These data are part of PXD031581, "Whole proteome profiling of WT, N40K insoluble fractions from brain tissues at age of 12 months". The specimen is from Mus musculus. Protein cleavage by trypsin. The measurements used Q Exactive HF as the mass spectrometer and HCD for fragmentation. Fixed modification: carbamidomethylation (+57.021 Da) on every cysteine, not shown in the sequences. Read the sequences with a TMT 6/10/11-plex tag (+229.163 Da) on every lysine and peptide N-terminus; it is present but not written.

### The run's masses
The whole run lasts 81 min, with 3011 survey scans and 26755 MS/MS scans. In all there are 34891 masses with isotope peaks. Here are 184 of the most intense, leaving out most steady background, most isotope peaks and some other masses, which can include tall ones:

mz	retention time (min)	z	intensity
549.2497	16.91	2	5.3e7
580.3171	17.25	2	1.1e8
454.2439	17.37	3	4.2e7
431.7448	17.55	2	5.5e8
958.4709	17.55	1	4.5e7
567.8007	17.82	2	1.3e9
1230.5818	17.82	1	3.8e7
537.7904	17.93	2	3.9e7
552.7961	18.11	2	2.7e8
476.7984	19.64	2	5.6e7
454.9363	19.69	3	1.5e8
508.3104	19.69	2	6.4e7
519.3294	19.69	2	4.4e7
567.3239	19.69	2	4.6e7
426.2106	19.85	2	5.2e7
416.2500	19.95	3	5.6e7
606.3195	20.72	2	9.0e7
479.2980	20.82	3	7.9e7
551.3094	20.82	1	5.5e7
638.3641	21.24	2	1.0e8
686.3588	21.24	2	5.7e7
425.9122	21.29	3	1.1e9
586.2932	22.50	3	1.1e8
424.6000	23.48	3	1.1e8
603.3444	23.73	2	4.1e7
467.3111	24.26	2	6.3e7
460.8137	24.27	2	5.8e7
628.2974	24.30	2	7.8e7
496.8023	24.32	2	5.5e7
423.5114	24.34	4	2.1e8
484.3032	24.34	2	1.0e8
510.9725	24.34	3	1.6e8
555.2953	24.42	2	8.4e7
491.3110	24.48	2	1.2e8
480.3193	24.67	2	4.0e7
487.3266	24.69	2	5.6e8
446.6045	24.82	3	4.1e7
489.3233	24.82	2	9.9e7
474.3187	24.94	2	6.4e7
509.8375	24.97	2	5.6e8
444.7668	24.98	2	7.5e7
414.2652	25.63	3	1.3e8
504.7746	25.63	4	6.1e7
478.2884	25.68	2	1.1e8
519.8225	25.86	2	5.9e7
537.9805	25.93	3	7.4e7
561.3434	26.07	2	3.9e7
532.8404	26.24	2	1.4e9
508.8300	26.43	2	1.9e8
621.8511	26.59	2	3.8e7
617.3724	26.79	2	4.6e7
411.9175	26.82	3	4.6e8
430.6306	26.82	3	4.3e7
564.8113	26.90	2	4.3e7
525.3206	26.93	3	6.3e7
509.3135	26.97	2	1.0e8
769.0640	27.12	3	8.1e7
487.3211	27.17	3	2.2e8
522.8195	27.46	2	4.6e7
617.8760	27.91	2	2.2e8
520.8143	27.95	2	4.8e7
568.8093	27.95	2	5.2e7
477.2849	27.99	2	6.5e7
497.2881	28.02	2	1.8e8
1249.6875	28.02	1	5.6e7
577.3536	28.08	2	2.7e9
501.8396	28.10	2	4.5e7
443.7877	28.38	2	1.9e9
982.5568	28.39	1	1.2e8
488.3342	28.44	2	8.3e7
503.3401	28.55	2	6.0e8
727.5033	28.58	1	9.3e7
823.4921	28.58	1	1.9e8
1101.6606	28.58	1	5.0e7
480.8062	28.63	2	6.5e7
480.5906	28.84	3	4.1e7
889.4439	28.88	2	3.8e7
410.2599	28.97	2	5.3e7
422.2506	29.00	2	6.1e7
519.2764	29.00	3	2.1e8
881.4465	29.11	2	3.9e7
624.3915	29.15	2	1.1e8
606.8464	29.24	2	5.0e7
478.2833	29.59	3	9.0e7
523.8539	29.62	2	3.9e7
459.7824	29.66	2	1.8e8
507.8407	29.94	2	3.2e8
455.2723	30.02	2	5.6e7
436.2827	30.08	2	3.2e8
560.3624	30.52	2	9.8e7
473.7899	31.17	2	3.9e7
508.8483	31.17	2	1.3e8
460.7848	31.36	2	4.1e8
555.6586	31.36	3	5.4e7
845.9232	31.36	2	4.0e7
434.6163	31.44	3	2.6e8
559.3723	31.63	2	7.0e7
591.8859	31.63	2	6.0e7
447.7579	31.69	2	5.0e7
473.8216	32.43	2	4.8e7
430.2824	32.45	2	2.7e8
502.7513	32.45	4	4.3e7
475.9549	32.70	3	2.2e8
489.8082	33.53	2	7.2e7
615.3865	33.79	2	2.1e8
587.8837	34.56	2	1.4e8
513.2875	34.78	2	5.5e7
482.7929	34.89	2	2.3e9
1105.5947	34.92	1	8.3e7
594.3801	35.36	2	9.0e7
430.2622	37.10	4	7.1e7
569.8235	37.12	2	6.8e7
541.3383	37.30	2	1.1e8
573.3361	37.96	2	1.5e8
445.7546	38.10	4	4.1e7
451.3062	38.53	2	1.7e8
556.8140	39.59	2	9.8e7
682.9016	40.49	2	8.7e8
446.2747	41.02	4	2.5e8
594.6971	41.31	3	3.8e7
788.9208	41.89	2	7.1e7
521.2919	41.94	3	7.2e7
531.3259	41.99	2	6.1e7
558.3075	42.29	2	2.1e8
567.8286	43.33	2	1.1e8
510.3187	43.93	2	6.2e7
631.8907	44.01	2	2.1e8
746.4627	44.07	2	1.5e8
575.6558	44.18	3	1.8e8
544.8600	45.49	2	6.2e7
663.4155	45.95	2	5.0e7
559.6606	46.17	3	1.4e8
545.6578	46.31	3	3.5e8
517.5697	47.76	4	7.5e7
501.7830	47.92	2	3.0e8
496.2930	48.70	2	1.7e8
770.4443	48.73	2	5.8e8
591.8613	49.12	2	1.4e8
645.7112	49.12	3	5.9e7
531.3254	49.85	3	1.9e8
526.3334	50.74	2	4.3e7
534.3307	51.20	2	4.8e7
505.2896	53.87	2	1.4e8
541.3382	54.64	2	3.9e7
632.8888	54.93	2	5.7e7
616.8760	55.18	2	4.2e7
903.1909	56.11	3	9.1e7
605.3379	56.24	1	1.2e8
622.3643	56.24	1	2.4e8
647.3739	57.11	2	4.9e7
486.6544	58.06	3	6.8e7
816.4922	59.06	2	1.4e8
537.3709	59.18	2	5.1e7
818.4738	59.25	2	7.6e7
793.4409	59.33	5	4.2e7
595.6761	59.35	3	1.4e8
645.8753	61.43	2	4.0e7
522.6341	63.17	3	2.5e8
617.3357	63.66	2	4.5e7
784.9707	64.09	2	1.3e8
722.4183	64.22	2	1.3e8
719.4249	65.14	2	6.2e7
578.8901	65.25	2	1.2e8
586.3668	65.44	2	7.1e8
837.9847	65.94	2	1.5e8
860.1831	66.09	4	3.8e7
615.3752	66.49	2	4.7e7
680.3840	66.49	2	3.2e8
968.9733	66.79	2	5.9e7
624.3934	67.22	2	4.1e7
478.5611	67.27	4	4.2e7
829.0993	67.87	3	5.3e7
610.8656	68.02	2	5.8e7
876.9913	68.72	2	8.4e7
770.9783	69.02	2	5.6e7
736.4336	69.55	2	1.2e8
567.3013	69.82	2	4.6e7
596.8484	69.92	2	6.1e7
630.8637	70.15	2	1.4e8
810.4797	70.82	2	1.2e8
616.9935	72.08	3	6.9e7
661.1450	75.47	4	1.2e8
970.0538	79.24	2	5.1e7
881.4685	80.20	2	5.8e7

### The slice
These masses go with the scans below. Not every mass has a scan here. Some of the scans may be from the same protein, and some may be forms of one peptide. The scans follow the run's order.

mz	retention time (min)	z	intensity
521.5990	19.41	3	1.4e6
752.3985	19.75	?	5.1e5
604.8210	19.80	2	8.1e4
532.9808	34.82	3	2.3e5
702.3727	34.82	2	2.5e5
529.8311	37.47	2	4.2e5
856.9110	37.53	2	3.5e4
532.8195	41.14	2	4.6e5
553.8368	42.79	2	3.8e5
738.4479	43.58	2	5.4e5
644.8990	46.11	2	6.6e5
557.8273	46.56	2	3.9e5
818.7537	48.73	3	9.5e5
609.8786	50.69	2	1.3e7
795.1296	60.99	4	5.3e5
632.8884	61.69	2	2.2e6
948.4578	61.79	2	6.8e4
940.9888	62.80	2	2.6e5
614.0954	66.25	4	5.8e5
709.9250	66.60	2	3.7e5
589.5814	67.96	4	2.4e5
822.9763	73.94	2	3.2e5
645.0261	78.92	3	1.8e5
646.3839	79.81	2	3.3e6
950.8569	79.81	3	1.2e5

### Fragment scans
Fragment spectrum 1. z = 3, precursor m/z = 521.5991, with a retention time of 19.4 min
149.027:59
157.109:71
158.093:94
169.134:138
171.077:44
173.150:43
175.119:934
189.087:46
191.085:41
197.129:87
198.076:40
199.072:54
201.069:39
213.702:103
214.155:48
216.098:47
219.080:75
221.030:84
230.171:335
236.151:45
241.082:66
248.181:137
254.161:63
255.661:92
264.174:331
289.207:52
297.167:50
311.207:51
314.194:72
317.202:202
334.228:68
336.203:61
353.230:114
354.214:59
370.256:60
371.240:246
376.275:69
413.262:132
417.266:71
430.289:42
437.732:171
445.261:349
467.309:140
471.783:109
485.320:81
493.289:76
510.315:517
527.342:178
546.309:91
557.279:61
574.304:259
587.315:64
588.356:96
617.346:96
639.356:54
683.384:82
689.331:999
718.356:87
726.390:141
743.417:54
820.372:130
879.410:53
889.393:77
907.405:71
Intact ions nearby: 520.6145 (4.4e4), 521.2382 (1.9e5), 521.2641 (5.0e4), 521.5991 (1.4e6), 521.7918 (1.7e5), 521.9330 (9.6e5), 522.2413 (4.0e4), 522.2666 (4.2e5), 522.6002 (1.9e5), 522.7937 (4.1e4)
Rank 1: SQEDMSEPVRR
Match confidence: very strong
Source protein: CLIP-associating protein 2 (Clasp2, Q8BRT1)
Fragment matches:
149.027:59 none
157.109:71 y1-H2O
158.093:94 y1-NH3
169.134:138 internal PV-CO
171.077:44 none
173.150:43 none
175.119:934 y1
189.087:46 none
191.085:41 internal MS-CO
197.129:87 internal PV
198.076:40 none
199.072:54 none
201.069:39 internal MS-H2O
213.702:103 none
214.155:48 none
216.098:47 none
219.080:75 internal MS
221.030:84 none
230.171:335 whole tag
236.151:45 none
241.082:66 none
248.181:137 none
254.161:63 none
255.661:92 y4-NH3++
264.174:331 y4++
289.207:52 a1
297.167:50 none
311.207:51 none
314.194:72 y2-NH3
317.202:202 b1
334.228:68 none
336.203:61 none
353.230:114 internal PVR
354.214:59 none
370.256:60 none
371.240:246 none
376.275:69 none
413.262:132 y3-NH3
417.266:71 a2
430.289:42 y3
437.732:171 y7++
445.261:349 b2
467.309:140 none
471.783:109 none
485.320:81 none
493.289:76 none
510.315:517 y4-NH3
527.342:178 y4
546.309:91 a3
557.279:61 b3-NH3
574.304:259 b3
587.315:64 none
588.356:96 none
617.346:96 none
639.356:54 y5-NH3
683.384:82 none
689.331:999 b4
718.356:87 none
726.390:141 y6-NH3
743.417:54 y6
820.372:130 b5
879.410:53 a6
889.393:77 b6-H2O
907.405:71 b6

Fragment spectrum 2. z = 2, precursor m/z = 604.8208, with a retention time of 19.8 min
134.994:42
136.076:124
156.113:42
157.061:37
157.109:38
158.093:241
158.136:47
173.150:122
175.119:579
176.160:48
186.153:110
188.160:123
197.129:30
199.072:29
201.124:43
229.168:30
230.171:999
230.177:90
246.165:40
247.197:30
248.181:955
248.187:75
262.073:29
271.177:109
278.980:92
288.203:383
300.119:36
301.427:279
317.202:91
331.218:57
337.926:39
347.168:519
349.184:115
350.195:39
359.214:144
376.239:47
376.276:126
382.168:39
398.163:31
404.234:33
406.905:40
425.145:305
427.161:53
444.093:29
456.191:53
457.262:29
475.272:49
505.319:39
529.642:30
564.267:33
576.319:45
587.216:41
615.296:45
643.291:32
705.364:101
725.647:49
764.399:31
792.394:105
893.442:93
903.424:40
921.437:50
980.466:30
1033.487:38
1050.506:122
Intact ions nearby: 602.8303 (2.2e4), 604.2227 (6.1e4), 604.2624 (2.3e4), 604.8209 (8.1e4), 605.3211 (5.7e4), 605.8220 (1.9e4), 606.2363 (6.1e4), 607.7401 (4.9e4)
Rank 1: SSAETSELR
Match confidence: very strong
Source protein: NEDD4-binding protein 1 (N4bp1, Q6A037)
Fragment matches:
134.994:42 none
136.076:124 none
156.113:42 none
157.061:37 none
157.109:38 y1-H2O
158.093:241 y1-NH3
158.136:47 none
173.150:122 none
175.119:579 y1
176.160:48 none
186.153:110 none
188.160:123 none
197.129:30 none
199.072:29 none
201.124:43 none
229.168:30 none
230.171:999 whole tag
230.177:90 none
246.165:40 none
247.197:30 none
248.181:955 none
248.187:75 none
262.073:29 none
271.177:109 y2-NH3
278.980:92 none
288.203:383 y2
300.119:36 none
301.427:279 none
317.202:91 b1
331.218:57 none
337.926:39 none
347.168:519 none
349.184:115 none
350.195:39 none
359.214:144 none
376.239:47 a2
376.276:126 none
382.168:39 none
398.163:31 none
404.234:33 b2
406.905:40 none
425.145:305 none
427.161:53 none
444.093:29 none
456.191:53 none
457.262:29 b3-H2O
475.272:49 b3
505.319:39 none
529.642:30 none
564.267:33 none
576.319:45 none
587.216:41 none
615.296:45 none
643.291:32 none
705.364:101 b5
725.647:49 none
764.399:31 a6
792.394:105 b6
893.442:93 a7
903.424:40 b7-H2O
921.437:50 b7
980.466:30 none
1033.487:38 none
1050.506:122 none

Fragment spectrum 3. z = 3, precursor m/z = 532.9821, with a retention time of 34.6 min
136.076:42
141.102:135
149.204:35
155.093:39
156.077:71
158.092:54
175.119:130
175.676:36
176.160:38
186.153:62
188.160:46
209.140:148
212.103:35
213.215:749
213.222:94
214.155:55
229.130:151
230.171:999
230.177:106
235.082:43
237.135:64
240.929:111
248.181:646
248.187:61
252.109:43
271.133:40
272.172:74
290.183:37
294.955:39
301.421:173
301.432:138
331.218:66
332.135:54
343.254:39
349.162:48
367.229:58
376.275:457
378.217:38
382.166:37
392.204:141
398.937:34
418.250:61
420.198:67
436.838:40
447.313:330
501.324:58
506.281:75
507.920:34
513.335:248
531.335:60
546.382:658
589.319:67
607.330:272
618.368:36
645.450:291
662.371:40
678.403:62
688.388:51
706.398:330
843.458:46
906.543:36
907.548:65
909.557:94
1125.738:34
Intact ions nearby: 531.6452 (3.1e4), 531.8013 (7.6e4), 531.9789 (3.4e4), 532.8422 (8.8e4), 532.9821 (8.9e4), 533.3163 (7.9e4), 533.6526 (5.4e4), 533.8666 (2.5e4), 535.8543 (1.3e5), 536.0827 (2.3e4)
Rank 1: FETVHQIHK
Match confidence: strong
Source protein: 55 kDa erythrocyte membrane protein (Mpp1, P70290)
Fragment matches:
136.076:42 none
141.102:135 none
149.204:35 none
155.093:39 none
156.077:71 none
158.092:54 none
175.119:130 none
175.676:36 none
176.160:38 none
186.153:62 none
188.160:46 none
209.140:148 none
212.103:35 none
213.215:749 none
213.222:94 none
214.155:55 none
229.130:151 none
230.171:999 whole tag
230.177:106 none
235.082:43 none
237.135:64 none
240.929:111 none
248.181:646 none
248.187:61 none
252.109:43 none
271.133:40 none
272.172:74 none
290.183:37 none
294.955:39 none
301.421:173 none
301.432:138 none
331.218:66 none
332.135:54 none
343.254:39 none
349.162:48 none
367.229:58 none
376.275:457 y1
378.217:38 none
382.166:37 none
392.204:141 none
398.937:34 none
418.250:61 none
420.198:67 none
436.838:40 none
447.313:330 none
501.324:58 none
506.281:75 b2
507.920:34 none
513.335:248 y2
531.335:60 none
546.382:658 none
589.319:67 b3-H2O
607.330:272 b3
618.368:36 none
645.450:291 none
662.371:40 none
678.403:62 a4
688.388:51 b4-H2O
706.398:330 b4
843.458:46 b5
906.543:36 none
907.548:65 none
909.557:94 none
1125.738:34 none

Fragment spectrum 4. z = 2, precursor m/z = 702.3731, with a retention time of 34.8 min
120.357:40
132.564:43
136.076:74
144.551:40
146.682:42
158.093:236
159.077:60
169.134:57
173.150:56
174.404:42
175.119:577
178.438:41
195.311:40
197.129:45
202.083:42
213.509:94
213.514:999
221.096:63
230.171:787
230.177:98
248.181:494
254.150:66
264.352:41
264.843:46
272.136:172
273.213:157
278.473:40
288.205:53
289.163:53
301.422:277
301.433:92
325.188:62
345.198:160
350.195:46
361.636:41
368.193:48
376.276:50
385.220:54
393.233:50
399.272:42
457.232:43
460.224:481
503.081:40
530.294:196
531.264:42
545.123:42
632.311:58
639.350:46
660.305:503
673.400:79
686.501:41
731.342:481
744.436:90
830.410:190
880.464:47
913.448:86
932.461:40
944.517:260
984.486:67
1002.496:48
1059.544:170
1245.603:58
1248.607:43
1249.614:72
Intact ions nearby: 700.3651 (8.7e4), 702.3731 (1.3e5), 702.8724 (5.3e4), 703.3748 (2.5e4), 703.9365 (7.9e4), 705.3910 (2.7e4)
Rank 1: DDAEAVTALNR
Match confidence: very strong
Source protein: TBC1 domain family member 8B (Tbc1d8b, A3KGB4)
Fragment matches:
120.357:40 none
132.564:43 none
136.076:74 none
144.551:40 none
146.682:42 none
158.093:236 y1-NH3
159.077:60 none
169.134:57 none
173.150:56 none
174.404:42 none
175.119:577 y1
178.438:41 none
195.311:40 none
197.129:45 none
202.083:42 none
213.509:94 none
213.514:999 none
221.096:63 none
230.171:787 whole tag
230.177:98 none
248.181:494 none
254.150:66 none
264.352:41 none
264.843:46 none
272.136:172 y2-NH3
273.213:157 none
278.473:40 none
288.205:53 none
289.163:53 y2
301.422:277 none
301.433:92 none
325.188:62 none
345.198:160 b1
350.195:46 none
361.636:41 none
368.193:48 none
376.276:50 none
385.220:54 y3-NH3
393.233:50 none
399.272:42 none
457.232:43 none
460.224:481 b2
503.081:40 none
530.294:196 none
531.264:42 b3
545.123:42 none
632.311:58 a4
639.350:46 none
660.305:503 b4
673.400:79 y6
686.501:41 none
731.342:481 b5
744.436:90 y7
830.410:190 b6
880.464:47 none
913.448:86 b7-H2O
932.461:40 none
944.517:260 y9
984.486:67 b8-H2O
1002.496:48 b8
1059.544:170 y10
1245.603:58 none
1248.607:43 none
1249.614:72 none

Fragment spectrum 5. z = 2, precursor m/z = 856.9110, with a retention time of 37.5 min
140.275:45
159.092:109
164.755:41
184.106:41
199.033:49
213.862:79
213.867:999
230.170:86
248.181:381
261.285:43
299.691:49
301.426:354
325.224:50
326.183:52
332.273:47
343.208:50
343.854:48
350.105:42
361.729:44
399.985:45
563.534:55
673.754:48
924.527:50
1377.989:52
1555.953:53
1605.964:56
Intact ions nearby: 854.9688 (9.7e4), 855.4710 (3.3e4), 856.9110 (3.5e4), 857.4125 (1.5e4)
Rank 1: unidentified

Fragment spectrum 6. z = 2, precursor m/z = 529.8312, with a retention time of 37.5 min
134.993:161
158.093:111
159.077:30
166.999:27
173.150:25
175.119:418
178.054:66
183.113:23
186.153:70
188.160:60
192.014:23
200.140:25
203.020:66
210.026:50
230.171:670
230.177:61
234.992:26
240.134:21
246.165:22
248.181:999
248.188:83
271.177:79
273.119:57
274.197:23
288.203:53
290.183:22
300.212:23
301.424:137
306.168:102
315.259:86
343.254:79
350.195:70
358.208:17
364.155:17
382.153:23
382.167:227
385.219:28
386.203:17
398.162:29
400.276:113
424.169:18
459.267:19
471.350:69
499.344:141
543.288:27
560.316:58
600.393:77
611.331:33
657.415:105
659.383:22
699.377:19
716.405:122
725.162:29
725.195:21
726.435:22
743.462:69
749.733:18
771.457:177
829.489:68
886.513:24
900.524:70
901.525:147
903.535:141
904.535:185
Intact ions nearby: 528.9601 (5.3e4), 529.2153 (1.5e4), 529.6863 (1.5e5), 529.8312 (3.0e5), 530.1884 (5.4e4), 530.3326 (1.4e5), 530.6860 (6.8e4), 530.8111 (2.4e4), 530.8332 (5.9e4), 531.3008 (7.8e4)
Rank 1: LGVTGNIR
Match confidence: very strong
Source protein: Protein kinase C delta type (Prkcd, P28867)
Fragment matches:
134.993:161 none
158.093:111 y1-NH3
159.077:30 none
166.999:27 none
173.150:25 none
175.119:418 y1
178.054:66 none
183.113:23 none
186.153:70 none
188.160:60 none
192.014:23 none
200.140:25 none
203.020:66 none
210.026:50 none
230.171:670 whole tag
230.177:61 none
234.992:26 none
240.134:21 none
246.165:22 none
248.181:999 none
248.188:83 none
271.177:79 y2-NH3
273.119:57 internal TGN
274.197:23 none
288.203:53 y2
290.183:22 none
300.212:23 none
301.424:137 none
306.168:102 none
315.259:86 a1
343.254:79 b1
350.195:70 y7-NH3++
358.208:17 none
364.155:17 none
382.153:23 none
382.167:227 none
385.219:28 y3-NH3
386.203:17 internal TGNI
398.162:29 none
400.276:113 b2
424.169:18 none
459.267:19 y4
471.350:69 a3
499.344:141 b3
543.288:27 y5-NH3
560.316:58 y5
600.393:77 b4
611.331:33 none
657.415:105 b5
659.383:22 y6
699.377:19 y7-NH3
716.405:122 y7
725.162:29 none
725.195:21 none
726.435:22 none
743.462:69 a6
749.733:18 none
771.457:177 b6
829.489:68 none
886.513:24 none
900.524:70 none
901.525:147 none
903.535:141 none
904.535:185 none

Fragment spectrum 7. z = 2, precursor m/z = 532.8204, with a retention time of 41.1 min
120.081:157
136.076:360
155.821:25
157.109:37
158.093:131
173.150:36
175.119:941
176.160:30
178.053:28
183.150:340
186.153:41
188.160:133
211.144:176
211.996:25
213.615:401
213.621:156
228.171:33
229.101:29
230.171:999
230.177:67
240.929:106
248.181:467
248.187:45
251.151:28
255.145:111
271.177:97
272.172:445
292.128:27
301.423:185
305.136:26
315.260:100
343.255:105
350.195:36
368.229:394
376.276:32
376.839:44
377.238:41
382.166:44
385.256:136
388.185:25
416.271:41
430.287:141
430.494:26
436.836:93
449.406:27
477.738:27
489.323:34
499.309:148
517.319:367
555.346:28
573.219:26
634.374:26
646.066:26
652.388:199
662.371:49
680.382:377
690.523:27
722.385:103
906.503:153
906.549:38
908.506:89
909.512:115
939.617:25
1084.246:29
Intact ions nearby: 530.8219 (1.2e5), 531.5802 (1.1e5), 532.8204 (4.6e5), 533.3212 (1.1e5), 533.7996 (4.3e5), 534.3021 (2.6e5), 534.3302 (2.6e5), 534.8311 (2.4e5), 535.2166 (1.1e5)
Rank 1: LSSYPIR
Match confidence: very weak
Source protein: Nuclear pore complex protein Nup133 (Nup133, Q8R0G9), if the peptide is right
Fragment matches:
120.081:157 none
136.076:360 imm(Y)
155.821:25 none
157.109:37 y1-H2O
158.093:131 y1-NH3
173.150:36 none
175.119:941 y1
176.160:30 none
178.053:28 none
183.150:340 none
186.153:41 none
188.160:133 none
211.144:176 none
211.996:25 none
213.615:401 none
213.621:156 none
228.171:33 none
229.101:29 none
230.171:999 whole tag
230.177:67 none
240.929:106 none
248.181:467 none
248.187:45 none
251.151:28 none
255.145:111 none
271.177:97 y2-NH3
272.172:445 none
292.128:27 none
301.423:185 none
305.136:26 none
315.260:100 a1
343.255:105 b1
350.195:36 none
368.229:394 y3-NH3
376.276:32 none
376.839:44 none
377.238:41 none
382.166:44 none
385.256:136 y3
388.185:25 none
416.271:41 none
430.287:141 b2
430.494:26 none
436.836:93 none
449.406:27 none
477.738:27 none
489.323:34 a3
499.309:148 b3-H2O
517.319:367 b3
555.346:28 none
573.219:26 none
634.374:26 none
646.066:26 none
652.388:199 a4
662.371:49 b4-H2O
680.382:377 b4
690.523:27 none
722.385:103 y6
906.503:153 none
906.549:38 none
908.506:89 none
909.512:115 none
939.617:25 none
1084.246:29 none

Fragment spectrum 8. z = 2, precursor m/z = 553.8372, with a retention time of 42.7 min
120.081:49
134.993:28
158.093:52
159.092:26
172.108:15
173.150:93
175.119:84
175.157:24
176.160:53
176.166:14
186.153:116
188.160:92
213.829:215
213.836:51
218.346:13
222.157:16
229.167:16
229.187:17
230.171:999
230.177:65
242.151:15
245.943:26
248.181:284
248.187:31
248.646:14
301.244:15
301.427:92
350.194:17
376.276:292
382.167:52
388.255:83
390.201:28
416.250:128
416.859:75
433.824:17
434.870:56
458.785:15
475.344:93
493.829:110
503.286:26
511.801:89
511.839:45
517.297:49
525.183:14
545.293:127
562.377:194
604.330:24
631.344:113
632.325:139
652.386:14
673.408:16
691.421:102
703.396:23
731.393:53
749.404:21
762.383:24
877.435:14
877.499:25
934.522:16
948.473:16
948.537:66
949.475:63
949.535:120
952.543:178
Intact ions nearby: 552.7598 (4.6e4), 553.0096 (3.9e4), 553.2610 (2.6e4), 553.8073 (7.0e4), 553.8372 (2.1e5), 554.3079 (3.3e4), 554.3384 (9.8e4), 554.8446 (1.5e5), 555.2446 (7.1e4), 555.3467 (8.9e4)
Rank 1: unidentified

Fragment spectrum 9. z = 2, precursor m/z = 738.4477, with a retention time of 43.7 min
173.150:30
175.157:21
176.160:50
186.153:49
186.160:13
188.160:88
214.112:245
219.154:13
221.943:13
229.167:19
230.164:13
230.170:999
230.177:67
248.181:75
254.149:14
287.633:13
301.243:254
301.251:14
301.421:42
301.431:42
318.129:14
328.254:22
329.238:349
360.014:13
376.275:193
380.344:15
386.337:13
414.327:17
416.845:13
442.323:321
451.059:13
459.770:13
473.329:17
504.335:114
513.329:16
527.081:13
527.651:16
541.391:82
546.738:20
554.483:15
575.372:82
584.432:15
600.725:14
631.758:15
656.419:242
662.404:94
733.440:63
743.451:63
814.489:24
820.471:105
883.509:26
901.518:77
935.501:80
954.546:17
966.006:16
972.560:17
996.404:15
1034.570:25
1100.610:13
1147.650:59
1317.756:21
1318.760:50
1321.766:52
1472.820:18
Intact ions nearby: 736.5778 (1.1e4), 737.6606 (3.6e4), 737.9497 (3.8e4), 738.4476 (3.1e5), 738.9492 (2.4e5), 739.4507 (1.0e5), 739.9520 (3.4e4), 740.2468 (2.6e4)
Rank 1: VLVN[+0.9840]SASAQK
Match confidence: very strong
Source protein: CLIP-associating protein 2 (Clasp2, Q8BRT1)
Fragment matches:
173.150:30 none
175.157:21 none
176.160:50 none
186.153:49 none
186.160:13 none
188.160:88 none
214.112:245 none
219.154:13 none
221.943:13 none
229.167:19 none
230.164:13 none
230.170:999 whole tag
230.177:67 none
248.181:75 none
254.149:14 none
287.633:13 none
301.243:254 a1
301.251:14 none
301.421:42 none
301.431:42 none
318.129:14 none
328.254:22 none
329.238:349 b1
360.014:13 none
376.275:193 y1
380.344:15 none
386.337:13 none
414.327:17 a2
416.845:13 none
442.323:321 b2
451.059:13 none
459.770:13 none
473.329:17 none
504.335:114 y2
513.329:16 none
527.081:13 none
527.651:16 none
541.391:82 b3
546.738:20 none
554.483:15 none
575.372:82 y3
584.432:15 none
600.725:14 none
631.758:15 none
656.419:242 b4
662.404:94 y4
733.440:63 y5
743.451:63 b5
814.489:24 b6
820.471:105 y6
883.509:26 b7-H2O
901.518:77 b7
935.501:80 y7
954.546:17 b8-H2O
966.006:16 none
972.560:17 b8
996.404:15 none
1034.570:25 y8
1100.610:13 b9
1147.650:59 y9
1317.756:21 none
1318.760:50 none
1321.766:52 none
1472.820:18 none

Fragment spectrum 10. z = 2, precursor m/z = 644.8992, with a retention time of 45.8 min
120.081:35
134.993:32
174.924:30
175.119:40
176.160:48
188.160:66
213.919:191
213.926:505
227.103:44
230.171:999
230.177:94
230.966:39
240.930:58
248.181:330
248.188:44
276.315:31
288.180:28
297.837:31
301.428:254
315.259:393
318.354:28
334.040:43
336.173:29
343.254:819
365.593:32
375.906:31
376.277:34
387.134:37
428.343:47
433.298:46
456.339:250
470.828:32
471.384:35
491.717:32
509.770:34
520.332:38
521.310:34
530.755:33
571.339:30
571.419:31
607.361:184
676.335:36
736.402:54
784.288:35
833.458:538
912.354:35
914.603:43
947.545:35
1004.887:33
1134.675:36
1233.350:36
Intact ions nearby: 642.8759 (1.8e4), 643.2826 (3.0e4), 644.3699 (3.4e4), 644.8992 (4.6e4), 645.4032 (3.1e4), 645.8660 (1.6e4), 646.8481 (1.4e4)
Rank 1: LIPESSGK
Match confidence: very strong
Source protein: Nuclear pore complex protein Nup133 (Nup133, Q8R0G9)
Fragment matches:
120.081:35 none
134.993:32 none
174.924:30 none
175.119:40 none
176.160:48 none
188.160:66 none
213.919:191 none
213.926:505 none
227.103:44 none
230.171:999 whole tag
230.177:94 none
230.966:39 none
240.930:58 none
248.181:330 none
248.188:44 none
276.315:31 none
288.180:28 none
297.837:31 none
301.428:254 none
315.259:393 a1
318.354:28 none
334.040:43 none
336.173:29 none
343.254:819 b1
365.593:32 none
375.906:31 none
376.277:34 y1
387.134:37 none
428.343:47 a2
433.298:46 y2
456.339:250 b2
470.828:32 none
471.384:35 none
491.717:32 none
509.770:34 none
520.332:38 y3
521.310:34 none
530.755:33 none
571.339:30 none
571.419:31 none
607.361:184 y4
676.335:36 none
736.402:54 y5
784.288:35 none
833.458:538 y6
912.354:35 none
914.603:43 none
947.545:35 none
1004.887:33 none
1134.675:36 none
1233.350:36 none

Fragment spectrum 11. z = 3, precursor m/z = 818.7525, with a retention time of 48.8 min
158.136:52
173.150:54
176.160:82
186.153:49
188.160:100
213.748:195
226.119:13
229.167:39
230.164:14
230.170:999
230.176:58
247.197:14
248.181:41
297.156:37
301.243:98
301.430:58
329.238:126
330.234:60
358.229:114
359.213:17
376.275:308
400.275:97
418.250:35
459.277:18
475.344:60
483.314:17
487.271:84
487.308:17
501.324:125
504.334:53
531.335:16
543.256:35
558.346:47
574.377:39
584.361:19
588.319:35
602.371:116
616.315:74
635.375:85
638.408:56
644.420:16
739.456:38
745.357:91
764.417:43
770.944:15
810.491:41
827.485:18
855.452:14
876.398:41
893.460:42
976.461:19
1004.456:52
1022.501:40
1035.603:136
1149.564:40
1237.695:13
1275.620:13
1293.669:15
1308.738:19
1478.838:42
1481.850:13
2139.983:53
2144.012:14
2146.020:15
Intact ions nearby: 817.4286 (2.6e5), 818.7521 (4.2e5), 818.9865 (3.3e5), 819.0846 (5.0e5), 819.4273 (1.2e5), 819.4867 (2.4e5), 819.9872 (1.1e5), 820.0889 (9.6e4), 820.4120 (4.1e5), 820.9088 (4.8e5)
Rank 1: QEEEMQAKEEEMQK
Match confidence: very strong
Source protein: Myosin-11 (Myh11, O08638)
Fragment matches:
158.136:52 none
173.150:54 none
176.160:82 none
186.153:49 none
188.160:100 none
213.748:195 none
226.119:13 none
229.167:39 none
230.164:14 none
230.170:999 whole tag
230.176:58 none
247.197:14 none
248.181:41 none
297.156:37 none
301.243:98 none
301.430:58 none
329.238:126 none
330.234:60 a1
358.229:114 b1
359.213:17 none
376.275:308 y1
400.275:97 none
418.250:35 none
459.277:18 a2
475.344:60 none
483.314:17 none
487.271:84 b2
487.308:17 y2-NH3
501.324:125 none
504.334:53 y2
531.335:16 none
543.256:35 none
558.346:47 internal AKE
574.377:39 none
584.361:19 none
588.319:35 a3
602.371:116 none
616.315:74 b3
635.375:85 y3
638.408:56 none
644.420:16 none
739.456:38 none
745.357:91 b4
764.417:43 y4
770.944:15 none
810.491:41 none
827.485:18 none
855.452:14 y10++
876.398:41 b5
893.460:42 y5
976.461:19 a6
1004.456:52 b6
1022.501:40 y6
1035.603:136 none
1149.564:40 none
1237.695:13 none
1275.620:13 none
1293.669:15 none
1308.738:19 none
1478.838:42 none
1481.850:13 none
2139.983:53 none
2144.012:14 none
2146.020:15 none
Further peaks fit a co-eluting peptide: VATTPGAATYVK/2 at m/z 818.99, with b2 400.275, y2 475.344, b3 501.324, b4 602.371, y3 638.408, y4 739.456, y5 810.491, b7 827.485, y8 1035.603, y10 1237.695, y11 1308.738

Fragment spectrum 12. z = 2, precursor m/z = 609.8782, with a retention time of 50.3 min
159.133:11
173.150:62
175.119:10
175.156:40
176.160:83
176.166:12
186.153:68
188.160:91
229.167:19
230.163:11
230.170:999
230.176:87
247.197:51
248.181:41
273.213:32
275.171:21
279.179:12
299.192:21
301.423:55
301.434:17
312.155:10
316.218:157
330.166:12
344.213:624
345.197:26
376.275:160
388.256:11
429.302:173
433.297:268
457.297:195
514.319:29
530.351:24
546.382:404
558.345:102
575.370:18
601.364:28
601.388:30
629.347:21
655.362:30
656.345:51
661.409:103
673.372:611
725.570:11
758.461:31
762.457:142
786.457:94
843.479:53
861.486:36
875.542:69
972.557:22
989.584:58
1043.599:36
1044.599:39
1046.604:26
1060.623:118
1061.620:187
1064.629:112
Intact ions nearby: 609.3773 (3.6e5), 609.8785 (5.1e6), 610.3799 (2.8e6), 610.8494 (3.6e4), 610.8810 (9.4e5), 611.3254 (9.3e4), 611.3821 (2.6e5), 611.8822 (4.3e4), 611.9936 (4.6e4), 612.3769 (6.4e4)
Rank 1: NLTDLGK
Match confidence: very strong
Source protein: Synaptosomal-associated protein 25 (Snap25, P60879)
Fragment matches:
159.133:11 none
173.150:62 none
175.119:10 none
175.156:40 none
176.160:83 none
176.166:12 none
186.153:68 none
188.160:91 none
229.167:19 none
230.163:11 none
230.170:999 whole tag
230.176:87 none
247.197:51 none
248.181:41 none
273.213:32 none
275.171:21 none
279.179:12 none
299.192:21 none
301.423:55 none
301.434:17 none
312.155:10 internal LTD-H2O
316.218:157 a1
330.166:12 internal LTD
344.213:624 b1
345.197:26 none
376.275:160 y1
388.256:11 none
429.302:173 a2
433.297:268 y2
457.297:195 b2
514.319:29 none
530.351:24 a3
546.382:404 y3
558.345:102 b3
575.370:18 none
601.364:28 p-NH3++
601.388:30 none
629.347:21 none
655.362:30 b4-H2O
656.345:51 b4-NH3
661.409:103 y4
673.372:611 b4
725.570:11 none
758.461:31 a5
762.457:142 y5
786.457:94 b5
843.479:53 b6
861.486:36 none
875.542:69 y6
972.557:22 none
989.584:58 none
1043.599:36 none
1044.599:39 none
1046.604:26 none
1060.623:118 none
1061.620:187 none
1064.629:112 none

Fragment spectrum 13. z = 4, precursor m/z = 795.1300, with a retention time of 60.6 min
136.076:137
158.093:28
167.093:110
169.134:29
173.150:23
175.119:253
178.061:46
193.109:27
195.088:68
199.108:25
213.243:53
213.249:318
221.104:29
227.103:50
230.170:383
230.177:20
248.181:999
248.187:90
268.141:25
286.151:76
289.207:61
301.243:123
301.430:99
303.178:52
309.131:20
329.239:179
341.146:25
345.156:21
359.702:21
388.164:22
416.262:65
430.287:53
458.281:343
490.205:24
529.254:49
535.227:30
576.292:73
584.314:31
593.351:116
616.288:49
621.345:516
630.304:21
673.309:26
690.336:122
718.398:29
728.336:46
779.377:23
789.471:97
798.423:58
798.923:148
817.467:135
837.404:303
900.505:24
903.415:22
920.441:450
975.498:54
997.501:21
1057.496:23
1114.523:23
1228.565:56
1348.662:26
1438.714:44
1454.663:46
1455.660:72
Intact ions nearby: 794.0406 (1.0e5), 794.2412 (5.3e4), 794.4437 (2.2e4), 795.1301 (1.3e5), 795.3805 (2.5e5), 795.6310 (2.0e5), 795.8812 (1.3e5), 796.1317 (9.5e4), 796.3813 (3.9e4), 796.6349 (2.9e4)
Rank 1: unknown

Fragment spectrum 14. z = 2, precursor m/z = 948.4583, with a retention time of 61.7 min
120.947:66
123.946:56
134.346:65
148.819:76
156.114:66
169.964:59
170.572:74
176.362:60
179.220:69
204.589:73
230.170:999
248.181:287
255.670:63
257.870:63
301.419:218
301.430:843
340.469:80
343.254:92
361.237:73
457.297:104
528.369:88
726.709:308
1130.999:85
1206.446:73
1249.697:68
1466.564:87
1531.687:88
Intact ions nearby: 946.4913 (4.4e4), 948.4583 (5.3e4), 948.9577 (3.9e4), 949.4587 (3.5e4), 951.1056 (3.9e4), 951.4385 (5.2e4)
Rank 1: unidentified

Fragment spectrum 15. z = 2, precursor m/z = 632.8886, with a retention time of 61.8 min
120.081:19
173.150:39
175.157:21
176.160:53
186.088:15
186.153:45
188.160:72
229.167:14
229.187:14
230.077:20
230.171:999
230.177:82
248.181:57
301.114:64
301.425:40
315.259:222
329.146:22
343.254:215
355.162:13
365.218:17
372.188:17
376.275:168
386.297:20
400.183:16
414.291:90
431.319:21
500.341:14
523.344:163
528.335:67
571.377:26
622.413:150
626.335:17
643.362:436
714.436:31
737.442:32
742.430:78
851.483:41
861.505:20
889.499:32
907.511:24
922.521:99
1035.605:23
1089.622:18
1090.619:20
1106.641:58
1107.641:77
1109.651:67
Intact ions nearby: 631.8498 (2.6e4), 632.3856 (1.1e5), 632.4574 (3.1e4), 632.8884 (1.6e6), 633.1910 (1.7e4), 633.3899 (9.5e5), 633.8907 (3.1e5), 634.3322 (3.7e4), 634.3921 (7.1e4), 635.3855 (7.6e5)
Rank 1: IANDVFK
Match confidence: very strong
Source protein: Long-chain fatty acid transport protein 4 (Slc27a4, Q91VE0)
Fragment matches:
120.081:19 imm(F)
173.150:39 none
175.157:21 none
176.160:53 none
186.088:15 internal AN
186.153:45 none
188.160:72 none
229.167:14 none
229.187:14 none
230.077:20 internal ND
230.171:999 whole tag
230.177:82 none
248.181:57 none
301.114:64 internal AND
301.425:40 none
315.259:222 a1
329.146:22 internal NDV
343.254:215 b1
355.162:13 none
365.218:17 none
372.188:17 none
376.275:168 y1
386.297:20 a2
400.183:16 internal ANDV
414.291:90 b2
431.319:21 none
500.341:14 a3
523.344:163 y2
528.335:67 b3
571.377:26 none
622.413:150 y3
626.335:17 b4-NH3
643.362:436 b4
714.436:31 a5
737.442:32 y4
742.430:78 b5
851.483:41 y5
861.505:20 a6
889.499:32 b6
907.511:24 none
922.521:99 y6
1035.605:23 none
1089.622:18 none
1090.619:20 none
1106.641:58 none
1107.641:77 none
1109.651:67 none

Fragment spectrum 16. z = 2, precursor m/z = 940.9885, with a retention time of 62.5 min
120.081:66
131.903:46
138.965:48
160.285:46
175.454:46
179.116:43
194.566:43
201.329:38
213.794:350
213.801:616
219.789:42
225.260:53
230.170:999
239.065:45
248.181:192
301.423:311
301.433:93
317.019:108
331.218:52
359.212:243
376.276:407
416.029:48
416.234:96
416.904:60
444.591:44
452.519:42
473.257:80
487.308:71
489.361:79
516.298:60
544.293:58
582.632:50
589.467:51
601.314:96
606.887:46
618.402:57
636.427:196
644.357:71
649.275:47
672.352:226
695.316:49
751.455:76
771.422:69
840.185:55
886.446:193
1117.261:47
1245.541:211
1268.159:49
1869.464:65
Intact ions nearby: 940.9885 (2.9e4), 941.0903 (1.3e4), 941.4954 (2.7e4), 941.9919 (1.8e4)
Rank 1: EGGAGAVDEDDFIK
Match confidence: very strong
Source protein: CLIP-associating protein 2 (Clasp2, Q8BRT1)
Fragment matches:
120.081:66 imm(F)
131.903:46 none
138.965:48 none
160.285:46 none
175.454:46 none
179.116:43 none
194.566:43 none
201.329:38 none
213.794:350 none
213.801:616 none
219.789:42 none
225.260:53 none
230.170:999 whole tag
239.065:45 none
248.181:192 none
301.423:311 none
301.433:93 none
317.019:108 none
331.218:52 a1
359.212:243 b1
376.276:407 y1
416.029:48 none
416.234:96 b2
416.904:60 none
444.591:44 none
452.519:42 none
473.257:80 b3
487.308:71 none
489.361:79 y2
516.298:60 a4
544.293:58 b4
582.632:50 none
589.467:51 none
601.314:96 b5
606.887:46 none
618.402:57 none
636.427:196 y3
644.357:71 a6
649.275:47 none
672.352:226 b6
695.316:49 none
751.455:76 y4
771.422:69 b7
840.185:55 none
886.446:193 b8
1117.261:47 none
1245.541:211 b11
1268.159:49 none
1869.464:65 none

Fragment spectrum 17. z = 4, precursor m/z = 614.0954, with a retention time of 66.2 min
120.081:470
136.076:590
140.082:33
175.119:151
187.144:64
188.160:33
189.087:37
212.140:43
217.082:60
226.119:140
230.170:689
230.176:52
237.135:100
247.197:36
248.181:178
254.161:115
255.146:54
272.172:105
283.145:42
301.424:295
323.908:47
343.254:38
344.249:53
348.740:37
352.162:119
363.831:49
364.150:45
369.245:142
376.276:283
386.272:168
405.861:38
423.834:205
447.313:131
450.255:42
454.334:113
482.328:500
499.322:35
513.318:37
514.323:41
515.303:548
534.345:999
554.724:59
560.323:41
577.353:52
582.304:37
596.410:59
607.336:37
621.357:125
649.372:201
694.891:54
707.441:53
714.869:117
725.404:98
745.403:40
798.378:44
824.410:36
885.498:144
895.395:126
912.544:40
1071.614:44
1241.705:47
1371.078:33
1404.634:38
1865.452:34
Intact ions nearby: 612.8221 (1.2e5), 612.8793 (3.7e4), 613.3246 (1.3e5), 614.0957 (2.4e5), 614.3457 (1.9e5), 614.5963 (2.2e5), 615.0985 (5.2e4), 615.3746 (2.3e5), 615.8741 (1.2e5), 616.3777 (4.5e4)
Rank 1: RIPQSTLSEFYPRDSAK
Match confidence: very strong
Source protein: V-type proton ATPase subunit B, brain isoform (Atp6v1b2, P62814)
Fragment matches:
120.081:470 imm(F)
136.076:590 imm(Y)
140.082:33 none
175.119:151 none
187.144:64 none
188.160:33 none
189.087:37 internal ST
212.140:43 none
217.082:60 internal SE
226.119:140 internal PQ
230.170:689 whole tag
230.176:52 none
237.135:100 none
247.197:36 none
248.181:178 none
254.161:115 internal PR
255.146:54 none
272.172:105 none
283.145:42 none
301.424:295 none
323.908:47 none
343.254:38 none
344.249:53 none
348.740:37 none
352.162:119 none
363.831:49 none
364.150:45 internal SEF
369.245:142 none
376.276:283 y1
386.272:168 b1
405.861:38 none
423.834:205 none
447.313:131 y2
450.255:42 none
454.334:113 none
482.328:500 b2-NH3
499.322:35 none
513.318:37 b7++
514.323:41 none
515.303:548 none
534.345:999 y3
554.724:59 none
560.323:41 none
577.353:52 none
582.304:37 none
596.410:59 b3
607.336:37 none
621.357:125 b9++
649.372:201 y4
694.891:54 b10++
707.441:53 b4-NH3
714.869:117 y10++
725.404:98 none
745.403:40 none
798.378:44 none
824.410:36 none
885.498:144 y6-NH3
895.395:126 none
912.544:40 b6
1071.614:44 none
1241.705:47 b9
1371.078:33 none
1404.634:38 none
1865.452:34 none

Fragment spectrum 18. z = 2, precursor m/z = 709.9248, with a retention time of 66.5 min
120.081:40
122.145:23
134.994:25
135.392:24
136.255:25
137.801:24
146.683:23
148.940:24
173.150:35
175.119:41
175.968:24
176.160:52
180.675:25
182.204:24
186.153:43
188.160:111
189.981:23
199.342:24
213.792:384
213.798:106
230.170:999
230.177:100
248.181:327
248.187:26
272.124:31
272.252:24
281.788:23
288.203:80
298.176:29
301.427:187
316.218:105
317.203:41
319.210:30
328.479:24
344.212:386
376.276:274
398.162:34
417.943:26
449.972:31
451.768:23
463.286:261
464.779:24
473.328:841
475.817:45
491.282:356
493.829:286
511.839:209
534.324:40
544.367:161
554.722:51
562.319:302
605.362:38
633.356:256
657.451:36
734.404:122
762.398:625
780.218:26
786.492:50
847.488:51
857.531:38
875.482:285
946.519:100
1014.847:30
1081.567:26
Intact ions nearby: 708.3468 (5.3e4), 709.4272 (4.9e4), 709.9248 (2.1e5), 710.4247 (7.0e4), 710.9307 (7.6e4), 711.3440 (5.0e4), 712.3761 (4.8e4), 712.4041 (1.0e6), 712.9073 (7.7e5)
Rank 1: NFAAELAPK
Match confidence: very strong
Source protein: Dehydrogenase/reductase SDR family member 4 (Dhrs4, Q99LB2)
Fragment matches:
120.081:40 imm(F)
122.145:23 none
134.994:25 none
135.392:24 none
136.255:25 none
137.801:24 none
146.683:23 none
148.940:24 none
173.150:35 none
175.119:41 none
175.968:24 none
176.160:52 none
180.675:25 none
182.204:24 none
186.153:43 none
188.160:111 none
189.981:23 none
199.342:24 none
213.792:384 none
213.798:106 none
230.170:999 whole tag
230.177:100 none
248.181:327 none
248.187:26 none
272.124:31 internal AAE
272.252:24 none
281.788:23 none
288.203:80 none
298.176:29 none
301.427:187 none
316.218:105 a1
317.203:41 none
319.210:30 none
328.479:24 none
344.212:386 b1
376.276:274 y1
398.162:34 none
417.943:26 none
449.972:31 none
451.768:23 none
463.286:261 a2
464.779:24 none
473.328:841 y2
475.817:45 none
491.282:356 b2
493.829:286 none
511.839:209 none
534.324:40 a3
544.367:161 y3
554.722:51 none
562.319:302 b3
605.362:38 a4
633.356:256 b4
657.451:36 y4
734.404:122 a5
762.398:625 b5
780.218:26 none
786.492:50 y5
847.488:51 a6
857.531:38 y6
875.482:285 b6
946.519:100 b7
1014.847:30 none
1081.567:26 none

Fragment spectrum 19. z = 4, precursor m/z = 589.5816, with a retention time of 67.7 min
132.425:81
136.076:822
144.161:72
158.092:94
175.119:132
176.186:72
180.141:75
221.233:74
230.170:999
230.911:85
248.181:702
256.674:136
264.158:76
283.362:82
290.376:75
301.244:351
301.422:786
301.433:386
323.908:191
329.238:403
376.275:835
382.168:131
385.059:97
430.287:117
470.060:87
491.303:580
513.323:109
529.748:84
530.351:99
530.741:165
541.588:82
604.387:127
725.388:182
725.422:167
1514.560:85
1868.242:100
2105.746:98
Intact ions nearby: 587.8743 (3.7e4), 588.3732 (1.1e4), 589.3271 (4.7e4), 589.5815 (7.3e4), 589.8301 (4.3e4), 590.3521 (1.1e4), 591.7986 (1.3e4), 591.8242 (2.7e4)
Rank 1: unidentified

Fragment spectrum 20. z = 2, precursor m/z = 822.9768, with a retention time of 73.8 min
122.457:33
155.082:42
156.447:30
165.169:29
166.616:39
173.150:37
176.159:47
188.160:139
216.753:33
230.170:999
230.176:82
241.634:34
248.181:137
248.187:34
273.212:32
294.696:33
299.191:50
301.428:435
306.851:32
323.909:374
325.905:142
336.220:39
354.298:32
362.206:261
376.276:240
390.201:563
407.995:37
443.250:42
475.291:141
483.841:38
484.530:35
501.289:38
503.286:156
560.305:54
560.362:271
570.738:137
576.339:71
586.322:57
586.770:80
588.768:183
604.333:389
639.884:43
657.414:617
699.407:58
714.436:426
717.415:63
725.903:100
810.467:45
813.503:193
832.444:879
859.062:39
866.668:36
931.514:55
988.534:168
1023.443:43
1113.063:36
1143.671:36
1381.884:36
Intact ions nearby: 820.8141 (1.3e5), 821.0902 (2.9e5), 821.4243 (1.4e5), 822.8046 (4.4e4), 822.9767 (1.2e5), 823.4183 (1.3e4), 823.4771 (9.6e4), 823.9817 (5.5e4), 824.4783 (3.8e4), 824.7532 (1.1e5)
Rank 1: CLTIDVGPPSK
Match confidence: very strong
Source protein: Spliceosome associated factor 3, U4/U6 recycling protein (Sart3, Q9JLI8)
Fragment matches:
122.457:33 none
155.082:42 internal GP
156.447:30 none
165.169:29 none
166.616:39 none
173.150:37 none
176.159:47 none
188.160:139 none
216.753:33 none
230.170:999 whole tag
230.176:82 none
241.634:34 none
248.181:137 none
248.187:34 none
273.212:32 none
294.696:33 none
299.191:50 none
301.428:435 none
306.851:32 none
323.909:374 none
325.905:142 none
336.220:39 none
354.298:32 none
362.206:261 a1
376.276:240 y1
390.201:563 b1
407.995:37 none
443.250:42 internal LTID
475.291:141 a2
483.841:38 none
484.530:35 none
501.289:38 none
503.286:156 b2
560.305:54 none
560.362:271 y3
570.738:137 none
576.339:71 a3
586.322:57 b3-H2O
586.770:80 none
588.768:183 none
604.333:389 b3
639.884:43 none
657.414:617 y4
699.407:58 b4-H2O
714.436:426 y5
717.415:63 b4
725.903:100 none
810.467:45 none
813.503:193 y6
832.444:879 b5
859.062:39 none
866.668:36 none
931.514:55 b6
988.534:168 b7
1023.443:43 none
1113.063:36 none
1143.671:36 none
1381.884:36 none

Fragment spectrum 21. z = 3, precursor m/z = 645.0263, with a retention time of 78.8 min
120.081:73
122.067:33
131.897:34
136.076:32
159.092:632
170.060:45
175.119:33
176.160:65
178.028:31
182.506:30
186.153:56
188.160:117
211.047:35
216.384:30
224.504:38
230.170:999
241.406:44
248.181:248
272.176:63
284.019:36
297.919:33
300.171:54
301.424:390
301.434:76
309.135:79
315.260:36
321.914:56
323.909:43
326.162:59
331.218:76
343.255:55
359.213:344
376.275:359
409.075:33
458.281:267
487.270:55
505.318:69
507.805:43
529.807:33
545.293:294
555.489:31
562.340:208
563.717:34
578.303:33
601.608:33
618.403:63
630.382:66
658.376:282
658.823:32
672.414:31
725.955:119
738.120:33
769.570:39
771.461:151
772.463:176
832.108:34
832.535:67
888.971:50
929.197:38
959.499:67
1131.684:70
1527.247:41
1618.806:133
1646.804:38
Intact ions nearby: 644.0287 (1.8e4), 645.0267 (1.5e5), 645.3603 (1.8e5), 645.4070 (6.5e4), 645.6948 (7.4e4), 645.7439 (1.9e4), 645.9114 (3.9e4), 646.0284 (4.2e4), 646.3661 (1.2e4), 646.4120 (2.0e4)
Rank 1: EWLIWREEGEK
Match confidence: strong
Source protein: Protein TANC2 (Tanc2, A2A690)
Fragment matches:
120.081:73 none
122.067:33 none
131.897:34 none
136.076:32 none
159.092:632 imm(W)
170.060:45 none
175.119:33 none
176.160:65 none
178.028:31 none
182.506:30 none
186.153:56 none
188.160:117 none
211.047:35 none
216.384:30 none
224.504:38 none
230.170:999 whole tag
241.406:44 none
248.181:248 none
272.176:63 none
284.019:36 none
297.919:33 none
300.171:54 none
301.424:390 none
301.434:76 none
309.135:79 none
315.260:36 none
321.914:56 none
323.909:43 none
326.162:59 none
331.218:76 a1
343.255:55 none
359.213:344 b1
376.275:359 y1
409.075:33 none
458.281:267 none
487.270:55 none
505.318:69 y2
507.805:43 none
529.807:33 none
545.293:294 b2
555.489:31 none
562.340:208 y3
563.717:34 none
578.303:33 none
601.608:33 none
618.403:63 none
630.382:66 a3
658.376:282 b3
658.823:32 none
672.414:31 none
725.955:119 none
738.120:33 none
769.570:39 none
771.461:151 b4
772.463:176 none
832.108:34 none
832.535:67 none
888.971:50 none
929.197:38 none
959.499:67 y6-NH3
1131.684:70 none
1527.247:41 none
1618.806:133 none
1646.804:38 none

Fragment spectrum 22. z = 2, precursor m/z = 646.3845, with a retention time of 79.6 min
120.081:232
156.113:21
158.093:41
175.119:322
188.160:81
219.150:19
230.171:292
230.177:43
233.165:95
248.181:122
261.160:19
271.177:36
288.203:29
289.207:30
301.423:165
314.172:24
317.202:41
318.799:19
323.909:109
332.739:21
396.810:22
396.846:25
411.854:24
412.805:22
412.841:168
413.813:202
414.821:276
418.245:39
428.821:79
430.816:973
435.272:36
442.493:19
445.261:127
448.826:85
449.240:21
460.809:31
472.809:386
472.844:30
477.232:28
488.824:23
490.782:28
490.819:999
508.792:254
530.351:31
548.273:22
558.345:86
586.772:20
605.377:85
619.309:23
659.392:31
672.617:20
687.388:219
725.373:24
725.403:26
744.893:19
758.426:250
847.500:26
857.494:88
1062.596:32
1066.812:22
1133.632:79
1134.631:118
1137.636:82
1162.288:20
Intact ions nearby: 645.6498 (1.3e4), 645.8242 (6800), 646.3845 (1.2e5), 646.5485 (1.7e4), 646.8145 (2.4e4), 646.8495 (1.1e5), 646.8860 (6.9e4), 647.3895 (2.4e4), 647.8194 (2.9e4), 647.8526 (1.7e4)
Rank 1: SQLEAVFLR
Match confidence: very strong
Source protein: 5'-3' exonuclease PLD3 (Pld3, O35405)
Fragment matches:
120.081:232 imm(F)
156.113:21 none
158.093:41 y1-NH3
175.119:322 y1
188.160:81 none
219.150:19 none
230.171:292 whole tag
230.177:43 none
233.165:95 none
248.181:122 none
261.160:19 none
271.177:36 y2-NH3
288.203:29 y2
289.207:30 a1
301.423:165 none
314.172:24 internal LEA
317.202:41 b1
318.799:19 none
323.909:109 none
332.739:21 none
396.810:22 none
396.846:25 none
411.854:24 none
412.805:22 none
412.841:168 none
413.813:202 none
414.821:276 none
418.245:39 y3-NH3
428.821:79 none
430.816:973 none
435.272:36 y3
442.493:19 none
445.261:127 b2
448.826:85 none
449.240:21 none
460.809:31 none
472.809:386 none
472.844:30 none
477.232:28 none
488.824:23 none
490.782:28 none
490.819:999 none
508.792:254 none
530.351:31 a3
548.273:22 none
558.345:86 b3
586.772:20 none
605.377:85 y5
619.309:23 none
659.392:31 a4
672.617:20 none
687.388:219 b4
725.373:24 none
725.403:26 none
744.893:19 none
758.426:250 b5
847.500:26 y7
857.494:88 b6
1062.596:32 none
1066.812:22 none
1133.632:79 none
1134.631:118 none
1137.636:82 none
1162.288:20 none

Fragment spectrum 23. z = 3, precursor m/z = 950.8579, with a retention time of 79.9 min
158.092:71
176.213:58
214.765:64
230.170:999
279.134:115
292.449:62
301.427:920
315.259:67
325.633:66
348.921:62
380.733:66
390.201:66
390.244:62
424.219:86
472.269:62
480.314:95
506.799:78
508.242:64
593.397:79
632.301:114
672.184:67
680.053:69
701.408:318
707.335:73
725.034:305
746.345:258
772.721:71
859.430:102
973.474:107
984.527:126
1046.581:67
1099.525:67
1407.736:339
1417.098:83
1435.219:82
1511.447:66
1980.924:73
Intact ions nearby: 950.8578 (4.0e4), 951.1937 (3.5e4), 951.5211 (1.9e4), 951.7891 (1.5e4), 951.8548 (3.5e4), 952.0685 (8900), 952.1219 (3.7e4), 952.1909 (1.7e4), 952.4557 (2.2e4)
Rank 1: CNQNINLKPPTQPADQLVWR
Match confidence: strong
Source protein: 85/88 kDa calcium-independent phospholipase A2 (Pla2g6, P97819)
Fragment matches:
158.092:71 y1-NH3
176.213:58 none
214.765:64 none
230.170:999 whole tag
279.134:115 none
292.449:62 none
301.427:920 none
315.259:67 none
325.633:66 none
348.921:62 none
380.733:66 none
390.201:66 b1
390.244:62 none
424.219:86 internal PPTQ
472.269:62 none
480.314:95 none
506.799:78 none
508.242:64 none
593.397:79 none
632.301:114 b3
672.184:67 none
680.053:69 none
701.408:318 y5
707.335:73 none
725.034:305 none
746.345:258 b4
772.721:71 none
859.430:102 b5
973.474:107 b6
984.527:126 y8
1046.581:67 none
1099.525:67 none
1407.736:339 y12
1417.098:83 none
1435.219:82 none
1511.447:66 none
1980.924:73 none

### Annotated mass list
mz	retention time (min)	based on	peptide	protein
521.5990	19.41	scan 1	SQEDMSEPVRR	Clasp2
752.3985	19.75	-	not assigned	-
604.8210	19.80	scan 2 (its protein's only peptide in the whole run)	SSAETSELR	N4bp1 (rests on one peptide)
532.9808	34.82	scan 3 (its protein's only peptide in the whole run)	FETVHQIHK	Mpp1 (rests on one peptide)
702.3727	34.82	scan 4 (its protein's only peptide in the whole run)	DDAEAVTALNR	Tbc1d8b (rests on one peptide)
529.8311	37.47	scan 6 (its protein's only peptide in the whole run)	LGVTGNIR	Prkcd (rests on one peptide)
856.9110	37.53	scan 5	not assigned	-
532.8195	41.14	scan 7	LSSYPIR (only a guess)	Nup133, if the peptide is right
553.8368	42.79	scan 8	not assigned	-
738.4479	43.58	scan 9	VLVN[+0.9840]SASAQK	Clasp2
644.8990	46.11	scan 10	LIPESSGK	Nup133
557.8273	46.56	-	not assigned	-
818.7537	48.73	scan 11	QEEEMQAKEEEMQK	Myh11
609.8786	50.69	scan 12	NLTDLGK	Snap25
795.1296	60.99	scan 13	not assigned	-
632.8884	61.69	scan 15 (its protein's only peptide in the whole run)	IANDVFK	Slc27a4 (rests on one peptide)
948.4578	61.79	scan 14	not assigned	-
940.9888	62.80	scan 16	EGGAGAVDEDDFIK	Clasp2
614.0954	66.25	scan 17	RIPQSTLSEFYPRDSAK	Atp6v1b2
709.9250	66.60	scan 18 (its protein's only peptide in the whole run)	NFAAELAPK	Dhrs4 (rests on one peptide)
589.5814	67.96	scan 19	not assigned	-
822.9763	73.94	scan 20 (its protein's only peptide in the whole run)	CLTIDVGPPSK	Sart3 (rests on one peptide)
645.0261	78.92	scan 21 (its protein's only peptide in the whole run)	EWLIWREEGEK	Tanc2 (rests on one peptide)
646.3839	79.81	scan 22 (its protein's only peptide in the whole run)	SQLEAVFLR	Pld3 (rests on one peptide)
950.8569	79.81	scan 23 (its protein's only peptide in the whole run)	CNQNINLKPPTQPADQLVWR	Pla2g6 (rests on one peptide)

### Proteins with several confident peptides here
- Scans 1, 9 and 16: 3 peptides of CLIP-associating protein 2 (Clasp2, Q8BRT1). These scans cover residues 65-78, 489-498 and 947-957 of its 1286 residues.